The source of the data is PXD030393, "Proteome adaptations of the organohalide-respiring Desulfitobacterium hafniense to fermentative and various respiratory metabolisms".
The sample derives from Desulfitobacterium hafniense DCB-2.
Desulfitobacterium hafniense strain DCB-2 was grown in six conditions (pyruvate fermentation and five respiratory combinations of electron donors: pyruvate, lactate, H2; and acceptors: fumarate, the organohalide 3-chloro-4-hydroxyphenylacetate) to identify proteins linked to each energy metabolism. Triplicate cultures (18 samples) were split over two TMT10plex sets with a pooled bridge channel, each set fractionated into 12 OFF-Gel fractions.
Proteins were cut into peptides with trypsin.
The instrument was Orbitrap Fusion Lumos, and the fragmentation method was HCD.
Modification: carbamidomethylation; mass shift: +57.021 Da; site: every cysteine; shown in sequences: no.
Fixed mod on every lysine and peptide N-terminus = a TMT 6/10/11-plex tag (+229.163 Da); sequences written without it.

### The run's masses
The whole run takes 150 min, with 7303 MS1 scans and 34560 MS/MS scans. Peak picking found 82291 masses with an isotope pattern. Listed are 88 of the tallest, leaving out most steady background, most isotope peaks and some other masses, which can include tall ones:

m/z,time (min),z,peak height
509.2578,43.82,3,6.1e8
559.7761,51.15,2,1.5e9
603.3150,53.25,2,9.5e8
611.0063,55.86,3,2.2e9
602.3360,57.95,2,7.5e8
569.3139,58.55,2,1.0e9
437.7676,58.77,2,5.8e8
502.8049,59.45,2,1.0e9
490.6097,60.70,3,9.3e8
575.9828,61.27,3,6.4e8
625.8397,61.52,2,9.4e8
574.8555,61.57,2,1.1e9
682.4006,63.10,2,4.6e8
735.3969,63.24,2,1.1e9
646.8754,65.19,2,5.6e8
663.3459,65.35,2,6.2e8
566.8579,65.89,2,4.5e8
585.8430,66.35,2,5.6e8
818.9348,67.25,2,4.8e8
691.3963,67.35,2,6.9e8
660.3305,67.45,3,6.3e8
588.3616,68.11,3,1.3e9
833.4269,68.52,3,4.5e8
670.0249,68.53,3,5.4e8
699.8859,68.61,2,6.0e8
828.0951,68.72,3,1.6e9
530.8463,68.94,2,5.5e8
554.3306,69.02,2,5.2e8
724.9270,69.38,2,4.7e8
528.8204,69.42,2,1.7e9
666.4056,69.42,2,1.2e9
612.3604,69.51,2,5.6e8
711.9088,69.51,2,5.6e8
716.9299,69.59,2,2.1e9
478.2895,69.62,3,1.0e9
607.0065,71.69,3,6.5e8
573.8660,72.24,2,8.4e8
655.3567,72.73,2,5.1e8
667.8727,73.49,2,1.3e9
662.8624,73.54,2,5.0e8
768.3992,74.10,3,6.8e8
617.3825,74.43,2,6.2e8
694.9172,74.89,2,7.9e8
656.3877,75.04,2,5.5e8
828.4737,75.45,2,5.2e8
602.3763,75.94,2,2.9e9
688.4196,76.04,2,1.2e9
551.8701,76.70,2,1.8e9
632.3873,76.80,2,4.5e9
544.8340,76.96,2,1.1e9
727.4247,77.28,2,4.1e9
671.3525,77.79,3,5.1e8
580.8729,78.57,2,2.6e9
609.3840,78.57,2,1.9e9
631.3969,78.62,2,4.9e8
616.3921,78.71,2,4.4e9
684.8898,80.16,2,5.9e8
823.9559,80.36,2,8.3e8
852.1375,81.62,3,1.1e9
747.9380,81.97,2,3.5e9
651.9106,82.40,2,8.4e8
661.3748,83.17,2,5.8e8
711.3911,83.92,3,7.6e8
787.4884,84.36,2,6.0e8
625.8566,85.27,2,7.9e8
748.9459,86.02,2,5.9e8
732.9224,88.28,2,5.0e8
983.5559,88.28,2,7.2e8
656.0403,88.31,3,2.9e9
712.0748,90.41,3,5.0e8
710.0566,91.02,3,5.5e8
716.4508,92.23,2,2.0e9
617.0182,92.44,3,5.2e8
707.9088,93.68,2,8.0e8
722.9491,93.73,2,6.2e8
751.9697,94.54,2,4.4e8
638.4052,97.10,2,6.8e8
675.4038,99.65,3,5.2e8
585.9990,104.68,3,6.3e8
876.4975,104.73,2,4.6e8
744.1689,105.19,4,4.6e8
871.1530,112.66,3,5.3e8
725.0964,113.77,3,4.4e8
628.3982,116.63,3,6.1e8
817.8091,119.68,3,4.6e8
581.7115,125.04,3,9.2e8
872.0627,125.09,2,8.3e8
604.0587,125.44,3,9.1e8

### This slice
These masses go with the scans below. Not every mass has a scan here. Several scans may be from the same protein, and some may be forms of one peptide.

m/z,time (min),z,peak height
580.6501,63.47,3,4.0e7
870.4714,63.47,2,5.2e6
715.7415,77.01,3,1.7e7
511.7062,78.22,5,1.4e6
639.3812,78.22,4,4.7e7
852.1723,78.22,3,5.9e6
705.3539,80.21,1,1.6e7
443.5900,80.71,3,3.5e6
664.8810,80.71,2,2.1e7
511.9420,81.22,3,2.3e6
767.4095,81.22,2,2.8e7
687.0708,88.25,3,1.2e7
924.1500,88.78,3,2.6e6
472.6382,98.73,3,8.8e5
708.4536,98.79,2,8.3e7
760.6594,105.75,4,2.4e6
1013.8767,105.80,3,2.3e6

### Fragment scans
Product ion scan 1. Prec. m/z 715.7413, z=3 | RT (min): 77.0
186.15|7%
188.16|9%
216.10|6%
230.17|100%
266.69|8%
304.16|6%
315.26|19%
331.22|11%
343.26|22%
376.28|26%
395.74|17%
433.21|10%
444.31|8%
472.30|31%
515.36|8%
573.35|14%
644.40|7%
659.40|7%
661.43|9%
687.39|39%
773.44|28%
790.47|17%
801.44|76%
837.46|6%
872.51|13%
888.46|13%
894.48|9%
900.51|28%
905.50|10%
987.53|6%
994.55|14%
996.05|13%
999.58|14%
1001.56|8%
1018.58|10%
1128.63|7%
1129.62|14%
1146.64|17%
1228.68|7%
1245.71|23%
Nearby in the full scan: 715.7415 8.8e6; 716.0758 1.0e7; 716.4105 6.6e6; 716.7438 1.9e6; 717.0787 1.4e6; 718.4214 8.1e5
Sequence: LETNNVVQLDEERK (0.99)
Protein: Band 7 protein (Dhaf_0786, B8FWW4)
Ions assigned:
186.15|7% (none)
188.16|9% (none)
216.10|6% (internal TN)
230.17|100% (tag ion)
266.69|8% (y2 2+)
304.16|6% (none)
315.26|19% (a1)
331.22|11% (y3 2+)
343.26|22% (b1)
376.28|26% (y1)
395.74|17% (y4 2+)
433.21|10% (none)
444.31|8% (a2)
472.30|31% (b2)
515.36|8% (y2-NH3)
573.35|14% (b3)
644.40|7% (y3-NH3)
659.40|7% (a4)
661.43|9% (y3)
687.39|39% (b4)
773.44|28% (y4-NH3)
790.47|17% (y4)
801.44|76% (b5)
837.46|6% (y12 2+)
872.51|13% (a6)
888.46|13% (y5-NH3)
894.48|9% (none)
900.51|28% (b6)
905.50|10% (y5)
987.53|6% (none)
994.55|14% (none)
996.05|13% (none)
999.58|14% (b7)
1001.56|8% (y6-NH3)
1018.58|10% (y6)
1128.63|7% (y7-H2O)
1129.62|14% (y7-NH3)
1146.64|17% (y7)
1228.68|7% (y8-NH3)
1245.71|23% (y8)

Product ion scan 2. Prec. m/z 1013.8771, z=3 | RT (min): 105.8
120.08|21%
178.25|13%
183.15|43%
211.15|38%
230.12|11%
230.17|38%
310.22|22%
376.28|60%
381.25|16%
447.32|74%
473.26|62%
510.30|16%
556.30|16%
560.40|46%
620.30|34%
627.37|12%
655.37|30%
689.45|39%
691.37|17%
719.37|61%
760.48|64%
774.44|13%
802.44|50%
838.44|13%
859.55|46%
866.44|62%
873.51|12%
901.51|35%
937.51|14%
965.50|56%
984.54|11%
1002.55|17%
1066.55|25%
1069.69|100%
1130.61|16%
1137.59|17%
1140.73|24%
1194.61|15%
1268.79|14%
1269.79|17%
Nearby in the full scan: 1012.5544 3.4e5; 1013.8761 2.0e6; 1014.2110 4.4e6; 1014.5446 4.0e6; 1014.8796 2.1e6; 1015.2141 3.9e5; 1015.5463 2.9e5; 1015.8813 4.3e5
Sequence: GADM(ox)VFVTAGM(ox)GGGTGTGAAPIVAEIAK (0.99)
Protein: Cell division protein FtsZ (ftsZ, B8FT51)
Ions assigned:
120.08|21% (imm. F)
178.25|13% (none)
183.15|43% (internal PI-CO)
211.15|38% (internal PI)
230.12|11% (internal TAG)
230.17|38% (tag ion)
310.22|22% (internal PIV)
376.28|60% (y1)
381.25|16% (internal APIV)
447.32|74% (y2)
473.26|62% (b3)
510.30|16% (internal PIVAE)
556.30|16% (b4-CH4SO)
560.40|46% (y3)
620.30|34% (b4)
627.37|12% (none)
655.37|30% (b5-CH4SO)
689.45|39% (y4)
691.37|17% (a5)
719.37|61% (b5)
760.48|64% (y5)
774.44|13% (none)
802.44|50% (b6-CH4SO)
838.44|13% (a6)
859.55|46% (y6)
866.44|62% (b6)
873.51|12% (none)
901.51|35% (b7-CH4SO)
937.51|14% (a7)
965.50|56% (b7)
984.54|11% (none)
1002.55|17% (b8-CH4SO)
1066.55|25% (b8)
1069.69|100% (y8)
1130.61|16% (b10-CH4SO)
1137.59|17% (b9)
1140.73|24% (y9)
1194.61|15% (b10)
1268.79|14% (y11)
1269.79|17% (y11 M+1)

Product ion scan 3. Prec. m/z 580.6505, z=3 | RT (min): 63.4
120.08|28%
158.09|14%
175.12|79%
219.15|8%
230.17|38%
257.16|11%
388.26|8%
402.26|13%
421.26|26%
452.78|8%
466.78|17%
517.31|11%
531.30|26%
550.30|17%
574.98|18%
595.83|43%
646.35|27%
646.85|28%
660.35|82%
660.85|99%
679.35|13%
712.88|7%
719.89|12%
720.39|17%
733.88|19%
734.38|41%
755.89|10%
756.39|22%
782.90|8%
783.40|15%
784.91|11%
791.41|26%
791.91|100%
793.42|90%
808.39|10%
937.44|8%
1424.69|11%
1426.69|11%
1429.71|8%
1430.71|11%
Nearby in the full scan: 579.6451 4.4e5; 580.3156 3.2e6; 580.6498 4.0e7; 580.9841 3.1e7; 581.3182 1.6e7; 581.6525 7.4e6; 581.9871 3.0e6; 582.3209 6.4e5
Sequence: SKEEEEEFVR (0.99)
Protein: 4Fe-4S ferredoxin (Dhaf_0249, B8G0P8)
Ions assigned:
120.08|28% (imm. F)
158.09|14% (y1-NH3)
175.12|79% (y1)
219.15|8% (none)
230.17|38% (tag ion)
257.16|11% (y2-NH3)
388.26|8% (none)
402.26|13% (b3 2+)
421.26|26% (y3)
452.78|8% (none)
466.78|17% (b4 2+)
517.31|11% (none)
531.30|26% (b5 2+)
550.30|17% (y4)
574.98|18% (none)
595.83|43% (b6 2+)
646.35|27% (none)
646.85|28% (none)
660.35|82% (b7 2+)
660.85|99% (b7 2+ M+1)
679.35|13% (y5)
712.88|7% (none)
719.89|12% (none)
720.39|17% (none)
733.88|19% (b8 2+)
734.38|41% (none)
755.89|10% (none)
756.39|22% (none)
782.90|8% (none)
783.40|15% (none)
784.91|11% (none)
791.41|26% (none)
791.91|100% (none)
793.42|90% (none)
808.39|10% (y6)
937.44|8% (y7)
1424.69|11% (none)
1426.69|11% (none)
1429.71|8% (none)
1430.71|11% (none)

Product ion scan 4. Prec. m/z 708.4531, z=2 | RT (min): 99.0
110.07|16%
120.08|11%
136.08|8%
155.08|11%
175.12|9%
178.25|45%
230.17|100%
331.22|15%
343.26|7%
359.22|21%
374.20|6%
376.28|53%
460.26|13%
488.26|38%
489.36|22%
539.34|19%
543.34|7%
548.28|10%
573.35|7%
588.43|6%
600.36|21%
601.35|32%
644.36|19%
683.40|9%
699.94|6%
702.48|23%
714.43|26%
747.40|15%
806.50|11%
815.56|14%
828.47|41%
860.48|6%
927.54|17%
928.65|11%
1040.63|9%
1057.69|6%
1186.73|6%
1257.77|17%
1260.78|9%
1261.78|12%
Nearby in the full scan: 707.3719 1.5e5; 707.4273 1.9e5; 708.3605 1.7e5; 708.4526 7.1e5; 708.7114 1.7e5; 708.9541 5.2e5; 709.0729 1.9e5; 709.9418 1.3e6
Sequence: EELINVLK (0.99)
Protein: Cell division protein FtsZ (ftsZ, B8FT51)
Ions assigned:
110.07|16% (none)
120.08|11% (none)
136.08|8% (none)
155.08|11% (none)
175.12|9% (none)
178.25|45% (none)
230.17|100% (tag ion)
331.22|15% (a1)
343.26|7% (none)
359.22|21% (b1)
374.20|6% (none)
376.28|53% (y1)
460.26|13% (a2)
488.26|38% (b2)
489.36|22% (y2)
539.34|19% (none)
543.34|7% (none)
548.28|10% (none)
573.35|7% (a3)
588.43|6% (y3)
600.36|21% (none)
601.35|32% (b3)
644.36|19% (none)
683.40|9% (none)
699.94|6% (precursor-NH3 2+)
702.48|23% (y4)
714.43|26% (b4)
747.40|15% (none)
806.50|11% (none)
815.56|14% (y5)
828.47|41% (b5)
860.48|6% (none)
927.54|17% (b6)
928.65|11% (y6)
1040.63|9% (b7)
1057.69|6% (y7)
1186.73|6% (none)
1257.77|17% (none)
1260.78|9% (none)
1261.78|12% (none)
Probable co-eluting peptide: LEAGM(ox)ILTNEPGIYK (3+), giving y2 539.34, b3 543.34, b4 600.36, b5 747.40, y5 806.50, b6 860.48

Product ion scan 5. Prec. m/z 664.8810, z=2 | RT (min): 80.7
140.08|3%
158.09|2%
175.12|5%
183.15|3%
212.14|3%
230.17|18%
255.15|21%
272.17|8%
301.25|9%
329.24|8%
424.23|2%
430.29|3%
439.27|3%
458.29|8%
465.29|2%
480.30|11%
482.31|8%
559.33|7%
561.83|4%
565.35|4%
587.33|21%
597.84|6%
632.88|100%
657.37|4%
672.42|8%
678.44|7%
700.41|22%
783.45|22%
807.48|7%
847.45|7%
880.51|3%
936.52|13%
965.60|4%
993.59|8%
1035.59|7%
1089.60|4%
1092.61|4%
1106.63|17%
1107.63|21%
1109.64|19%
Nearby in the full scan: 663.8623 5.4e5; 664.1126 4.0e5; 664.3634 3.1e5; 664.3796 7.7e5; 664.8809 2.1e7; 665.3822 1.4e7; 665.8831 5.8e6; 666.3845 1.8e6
Sequence: VEELM(ox)PLPR (0.99)
Protein: 4Fe-4S ferredoxin (Dhaf_0249, B8G0P8)
Ions assigned:
140.08|3% (none)
158.09|2% (y1-NH3)
175.12|5% (y1)
183.15|3% (none)
212.14|3% (none)
230.17|18% (tag ion)
255.15|21% (y2-NH3)
272.17|8% (y2)
301.25|9% (a1)
329.24|8% (b1)
424.23|2% (none)
430.29|3% (a2)
439.27|3% (none)
458.29|8% (b2)
465.29|2% (y4-NH3)
480.30|11% (none)
482.31|8% (y4)
559.33|7% (a3)
561.83|4% (none)
565.35|4% (y5-CH4SO)
587.33|21% (b3)
597.84|6% (none)
632.88|100% (precursor-CH4SO 2+)
657.37|4% (none)
672.42|8% (a4)
678.44|7% (y6-CH4SO)
700.41|22% (b4)
783.45|22% (b5-CH4SO)
807.48|7% (y7-CH4SO)
847.45|7% (b5)
880.51|3% (b6-CH4SO)
936.52|13% (y8-CH4SO)
965.60|4% (none)
993.59|8% (b7-CH4SO)
1035.59|7% (none)
1089.60|4% (none)
1092.61|4% (none)
1106.63|17% (none)
1107.63|21% (none)
1109.64|19% (none)

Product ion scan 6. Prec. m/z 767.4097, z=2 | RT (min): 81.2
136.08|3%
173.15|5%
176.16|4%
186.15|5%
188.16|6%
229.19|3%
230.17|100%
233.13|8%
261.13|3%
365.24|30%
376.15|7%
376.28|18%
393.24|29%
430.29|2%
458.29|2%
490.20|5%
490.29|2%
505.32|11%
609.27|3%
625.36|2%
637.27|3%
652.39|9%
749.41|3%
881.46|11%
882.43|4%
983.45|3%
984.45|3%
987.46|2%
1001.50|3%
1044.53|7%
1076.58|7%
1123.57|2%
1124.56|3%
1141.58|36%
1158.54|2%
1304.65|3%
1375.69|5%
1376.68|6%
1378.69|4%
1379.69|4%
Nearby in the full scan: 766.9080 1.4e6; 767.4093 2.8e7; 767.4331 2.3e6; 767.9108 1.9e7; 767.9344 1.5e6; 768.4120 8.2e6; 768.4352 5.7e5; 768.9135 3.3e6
Sequence: YPYDNFEK (0.99)
Protein: Band 7 protein (Dhaf_0786, B8FWW4)
Ions assigned:
136.08|3% (imm. Y)
173.15|5% (none)
176.16|4% (none)
186.15|5% (none)
188.16|6% (none)
229.19|3% (none)
230.17|100% (tag ion)
233.13|8% (internal PY-CO)
261.13|3% (internal PY)
365.24|30% (a1)
376.15|7% (internal PYD)
376.28|18% (y1)
393.24|29% (b1)
430.29|2% (none)
458.29|2% (none)
490.20|5% (internal PYDN)
490.29|2% (b2)
505.32|11% (y2)
609.27|3% (none)
625.36|2% (a3)
637.27|3% (internal PYDNF)
652.39|9% (y3)
749.41|3% (y4-NH3)
881.46|11% (y5)
882.43|4% (b5)
983.45|3% (none)
984.45|3% (none)
987.46|2% (none)
1001.50|3% (none)
1044.53|7% (y6)
1076.58|7% (none)
1123.57|2% (y7-H2O)
1124.56|3% (y7-NH3)
1141.58|36% (y7)
1158.54|2% (b7)
1304.65|3% (none)
1375.69|5% (none)
1376.68|6% (none)
1378.69|4% (none)
1379.69|4% (none)

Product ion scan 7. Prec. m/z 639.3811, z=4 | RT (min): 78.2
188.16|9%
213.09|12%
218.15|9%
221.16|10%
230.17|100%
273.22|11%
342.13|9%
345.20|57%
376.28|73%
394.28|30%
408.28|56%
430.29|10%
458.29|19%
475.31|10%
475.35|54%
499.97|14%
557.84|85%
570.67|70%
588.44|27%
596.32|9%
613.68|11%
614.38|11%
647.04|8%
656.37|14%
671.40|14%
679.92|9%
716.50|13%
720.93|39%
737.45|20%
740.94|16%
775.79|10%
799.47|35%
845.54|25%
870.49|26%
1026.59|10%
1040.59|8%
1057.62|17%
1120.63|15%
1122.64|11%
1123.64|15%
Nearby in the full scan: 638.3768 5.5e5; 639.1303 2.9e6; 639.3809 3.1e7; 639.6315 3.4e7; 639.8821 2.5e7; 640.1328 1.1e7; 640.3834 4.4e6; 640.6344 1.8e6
Sequence: DLKPSDLNRPDEQLVK (0.99)
Protein: 4Fe-4S ferredoxin (Dhaf_0249, B8G0P8)
Ions assigned:
188.16|9% (none)
213.09|12% (internal PD)
218.15|9% (none)
221.16|10% (none)
230.17|100% (tag ion)
273.22|11% (none)
342.13|9% (internal PDE)
345.20|57% (b1)
376.28|73% (y1)
394.28|30% (none)
408.28|56% (b3 2+)
430.29|10% (a2)
458.29|19% (b2)
475.31|10% (none)
475.35|54% (y2)
499.97|14% (b9 3+)
557.84|85% (b6 2+)
570.67|70% (b11 3+)
588.44|27% (y3)
596.32|9% (none)
613.68|11% (b12 3+)
614.38|11% (b7 2+)
647.04|8% (none)
656.37|14% (b13 3+)
671.40|14% (b8 2+)
679.92|9% (none)
716.50|13% (y4)
720.93|39% (y10 2+)
737.45|20% (y15 3+)
740.94|16% (b9-NH3 2+)
775.79|10% (none)
799.47|35% (none)
845.54|25% (y5)
870.49|26% (y13 2+)
1026.59|10% (none)
1040.59|8% (b14 2+)
1057.62|17% (y7)
1120.63|15% (none)
1122.64|11% (none)
1123.64|15% (none)

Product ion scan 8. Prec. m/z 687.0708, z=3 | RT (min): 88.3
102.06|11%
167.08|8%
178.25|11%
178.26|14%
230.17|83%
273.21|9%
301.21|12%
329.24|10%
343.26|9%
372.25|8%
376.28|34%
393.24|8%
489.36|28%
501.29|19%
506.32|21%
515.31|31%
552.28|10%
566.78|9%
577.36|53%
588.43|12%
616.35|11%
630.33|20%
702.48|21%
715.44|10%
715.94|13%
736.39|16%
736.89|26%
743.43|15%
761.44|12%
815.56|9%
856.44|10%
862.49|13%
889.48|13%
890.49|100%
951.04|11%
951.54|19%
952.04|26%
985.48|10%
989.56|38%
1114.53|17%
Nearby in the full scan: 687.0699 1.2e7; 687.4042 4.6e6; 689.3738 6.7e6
Relative to scan 4, the neutral mass is about 643.30 Da heavier. The peaks in common include scan 4's y1, y2, y3, y4 and y5.
Sequence: AAEESREELINVLK (0.99)
Protein: Cell division protein FtsZ (ftsZ, B8FT51)
Ions assigned:
102.06|11% (imm. E)
167.08|8% (none)
178.25|11% (none)
178.26|14% (none)
230.17|83% (tag ion)
273.21|9% (a1)
301.21|12% (b1)
329.24|10% (none)
343.26|9% (none)
372.25|8% (b2)
376.28|34% (y1)
393.24|8% (none)
489.36|28% (y2)
501.29|19% (b3)
506.32|21% (none)
515.31|31% (none)
552.28|10% (none)
566.78|9% (none)
577.36|53% (none)
588.43|12% (y3)
616.35|11% (none)
630.33|20% (b4)
702.48|21% (y4)
715.44|10% (y10 2+)
715.94|13% (y10 2+ M+1)
736.39|16% (b11 2+)
736.89|26% (b11 2+ M+1)
743.43|15% (none)
761.44|12% (none)
815.56|9% (y5)
856.44|10% (b6-NH3)
862.49|13% (none)
889.48|13% (none)
890.49|100% (none)
951.04|11% (none)
951.54|19% (none)
952.04|26% (none)
985.48|10% (b7-NH3)
989.56|38% (none)
1114.53|17% (b8-NH3)

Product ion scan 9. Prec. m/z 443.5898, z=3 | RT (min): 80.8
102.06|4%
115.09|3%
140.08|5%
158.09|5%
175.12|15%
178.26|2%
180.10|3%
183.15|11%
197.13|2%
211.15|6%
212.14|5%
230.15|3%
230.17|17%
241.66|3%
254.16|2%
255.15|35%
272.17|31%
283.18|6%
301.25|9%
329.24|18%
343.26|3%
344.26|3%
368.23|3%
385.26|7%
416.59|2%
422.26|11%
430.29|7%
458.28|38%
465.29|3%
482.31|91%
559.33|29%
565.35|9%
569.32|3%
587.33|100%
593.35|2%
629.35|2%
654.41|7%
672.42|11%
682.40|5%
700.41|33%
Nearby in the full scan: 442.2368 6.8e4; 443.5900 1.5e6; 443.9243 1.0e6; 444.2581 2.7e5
The same neutral mass as scan 5, in a different charge state and at about the same time. The peaks in common include that scan's b1, b2, b3, b4, y1, y2 and y4.
Sequence: VEELM(ox)PLPR (0.99)
Protein: 4Fe-4S ferredoxin (Dhaf_0249, B8G0P8)
Ions assigned:
102.06|4% (imm. E)
115.09|3% (none)
140.08|5% (none)
158.09|5% (y1-NH3)
175.12|15% (y1)
178.26|2% (none)
180.10|3% (none)
183.15|11% (internal PL-CO)
197.13|2% (none)
211.15|6% (internal PL)
212.14|5% (none)
230.15|3% (none)
230.17|17% (tag ion)
241.66|3% (y4 2+)
254.16|2% (y2-H2O)
255.15|35% (y2-NH3)
272.17|31% (y2)
283.18|6% (none)
301.25|9% (a1)
329.24|18% (b1)
343.26|3% (none)
344.26|3% (none)
368.23|3% (y3-NH3)
385.26|7% (y3)
416.59|2% (none)
422.26|11% (precursor-CH4SO 3+)
430.29|7% (a2)
458.28|38% (b2)
465.29|3% (y4-NH3)
482.31|91% (y4)
559.33|29% (a3)
565.35|9% (y5-CH4SO)
569.32|3% (b3-H2O)
587.33|100% (b3)
593.35|2% (none)
629.35|2% (y5)
654.41|7% (none)
672.42|11% (a4)
682.40|5% (b4-H2O)
700.41|33% (b4)

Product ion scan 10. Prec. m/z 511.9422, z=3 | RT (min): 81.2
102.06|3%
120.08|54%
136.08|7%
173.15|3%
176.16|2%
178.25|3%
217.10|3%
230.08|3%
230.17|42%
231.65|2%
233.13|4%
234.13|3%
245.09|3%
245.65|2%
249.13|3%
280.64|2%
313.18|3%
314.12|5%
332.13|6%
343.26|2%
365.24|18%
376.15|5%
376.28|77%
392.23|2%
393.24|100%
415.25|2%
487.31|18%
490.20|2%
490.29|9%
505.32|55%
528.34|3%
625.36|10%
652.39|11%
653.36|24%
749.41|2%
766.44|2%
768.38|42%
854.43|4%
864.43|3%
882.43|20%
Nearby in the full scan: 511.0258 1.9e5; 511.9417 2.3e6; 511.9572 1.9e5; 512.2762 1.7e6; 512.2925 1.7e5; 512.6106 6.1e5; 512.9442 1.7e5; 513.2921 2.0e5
Same neutral mass as scan 6, at another charge and at about the same time. Shared peaks include scan 6's b1, b2, b5, y1, y2 and y3.
Sequence: YPYDNFEK (0.99)
Protein: Band 7 protein (Dhaf_0786, B8FWW4)
Ions assigned:
102.06|3% (imm. E)
120.08|54% (imm. F)
136.08|7% (imm. Y)
173.15|3% (none)
176.16|2% (none)
178.25|3% (none)
217.10|3% (none)
230.08|3% (internal DN)
230.17|42% (tag ion)
231.65|2% (none)
233.13|4% (none)
234.13|3% (none)
245.09|3% (none)
245.65|2% (none)
249.13|3% (none)
280.64|2% (none)
313.18|3% (none)
314.12|5% (none)
332.13|6% (none)
343.26|2% (none)
365.24|18% (a1)
376.15|5% (internal PYD)
376.28|77% (y1)
392.23|2% (none)
393.24|100% (b1)
415.25|2% (none)
487.31|18% (y2-H2O)
490.20|2% (internal PYDN)
490.29|9% (b2)
505.32|55% (y2)
528.34|3% (none)
625.36|10% (a3)
652.39|11% (y3)
653.36|24% (b3)
749.41|2% (y4-NH3)
766.44|2% (y4)
768.38|42% (b4)
854.43|4% (a5)
864.43|3% (y5-NH3)
882.43|20% (b5)

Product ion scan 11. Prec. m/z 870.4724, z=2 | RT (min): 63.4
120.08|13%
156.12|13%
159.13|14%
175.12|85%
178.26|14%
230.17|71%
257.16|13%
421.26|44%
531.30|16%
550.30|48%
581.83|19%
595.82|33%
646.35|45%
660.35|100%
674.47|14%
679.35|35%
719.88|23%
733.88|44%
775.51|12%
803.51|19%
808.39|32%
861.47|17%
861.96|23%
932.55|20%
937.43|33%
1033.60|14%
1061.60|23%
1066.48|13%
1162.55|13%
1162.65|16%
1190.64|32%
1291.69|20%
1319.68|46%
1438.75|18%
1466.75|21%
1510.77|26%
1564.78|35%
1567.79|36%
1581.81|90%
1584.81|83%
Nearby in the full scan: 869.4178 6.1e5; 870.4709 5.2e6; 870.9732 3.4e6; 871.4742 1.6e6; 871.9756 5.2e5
Same neutral mass as scan 3, at another charge and at about the same time. Recurring here: scan 3's b7 2+, b8 2+, y1, y3, y4, y5, y6 and y7.
Sequence: SKEEEEEFVR (0.99)
Protein: 4Fe-4S ferredoxin (Dhaf_0249, B8G0P8)
Ions assigned:
120.08|13% (imm. F)
156.12|13% (none)
159.13|14% (none)
175.12|85% (y1)
178.26|14% (none)
230.17|71% (tag ion)
257.16|13% (y2-NH3)
421.26|44% (y3)
531.30|16% (b5 2+)
550.30|48% (y4)
581.83|19% (none)
595.82|33% (b6 2+)
646.35|45% (none)
660.35|100% (b7 2+)
674.47|14% (b2)
679.35|35% (y5)
719.88|23% (none)
733.88|44% (b8 2+)
775.51|12% (a3)
803.51|19% (b3)
808.39|32% (y6)
861.47|17% (precursor-H2O 2+)
861.96|23% (precursor-NH3 2+)
932.55|20% (b4)
937.43|33% (y7)
1033.60|14% (a5)
1061.60|23% (b5)
1066.48|13% (y8)
1162.55|13% (none)
1162.65|16% (a6)
1190.64|32% (b6)
1291.69|20% (a7)
1319.68|46% (b7)
1438.75|18% (a8)
1466.75|21% (b8)
1510.77|26% (none)
1564.78|35% (none)
1567.79|36% (none)
1581.81|90% (none)
1584.81|83% (none)

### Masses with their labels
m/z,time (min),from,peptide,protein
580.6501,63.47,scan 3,SKEEEEEFVR,4Fe-4S ferredoxin (B8G0P8)
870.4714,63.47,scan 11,SKEEEEEFVR,4Fe-4S ferredoxin (B8G0P8)
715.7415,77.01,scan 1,LETNNVVQLDEERK,Band 7 protein (B8FWW4)
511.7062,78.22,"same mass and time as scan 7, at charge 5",DLKPSDLNRPDEQLVK,4Fe-4S ferredoxin (B8G0P8)
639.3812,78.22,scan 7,DLKPSDLNRPDEQLVK,4Fe-4S ferredoxin (B8G0P8)
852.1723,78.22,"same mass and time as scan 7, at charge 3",DLKPSDLNRPDEQLVK,4Fe-4S ferredoxin (B8G0P8)
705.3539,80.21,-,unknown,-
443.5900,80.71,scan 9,VEELM(ox)PLPR,4Fe-4S ferredoxin (B8G0P8)
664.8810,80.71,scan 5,VEELM(ox)PLPR,4Fe-4S ferredoxin (B8G0P8)
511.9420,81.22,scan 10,YPYDNFEK,Band 7 protein (B8FWW4)
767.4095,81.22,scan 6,YPYDNFEK,Band 7 protein (B8FWW4)
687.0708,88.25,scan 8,AAEESREELINVLK,ftsZ
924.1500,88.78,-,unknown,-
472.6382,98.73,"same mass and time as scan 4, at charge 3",EELINVLK,ftsZ
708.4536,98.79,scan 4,EELINVLK,ftsZ
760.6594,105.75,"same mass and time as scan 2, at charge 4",GADM(ox)VFVTAGM(ox)GGGTGTGAAPIVAEIAK,ftsZ
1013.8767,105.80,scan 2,GADM(ox)VFVTAGM(ox)GGGTGTGAAPIVAEIAK,ftsZ

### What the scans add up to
- Scans 1, 6 and 10: 2 peptides of Band 7 protein (Dhaf_0786, B8FWW4). These scans cover residues 153-160 and 240-253 of its 280 residues.
- Scans 2, 4 and 8: 3 peptides of Cell division protein FtsZ (ftsZ, B8FT51). These scans cover residues 81-122 of its 353 residues.
- Scans 3, 5, 7, 9 and 11: 3 peptides of 4Fe-4S ferredoxin (Dhaf_0249, B8G0P8). These scans cover residues 6-30 and 70-79 of its 537 residues.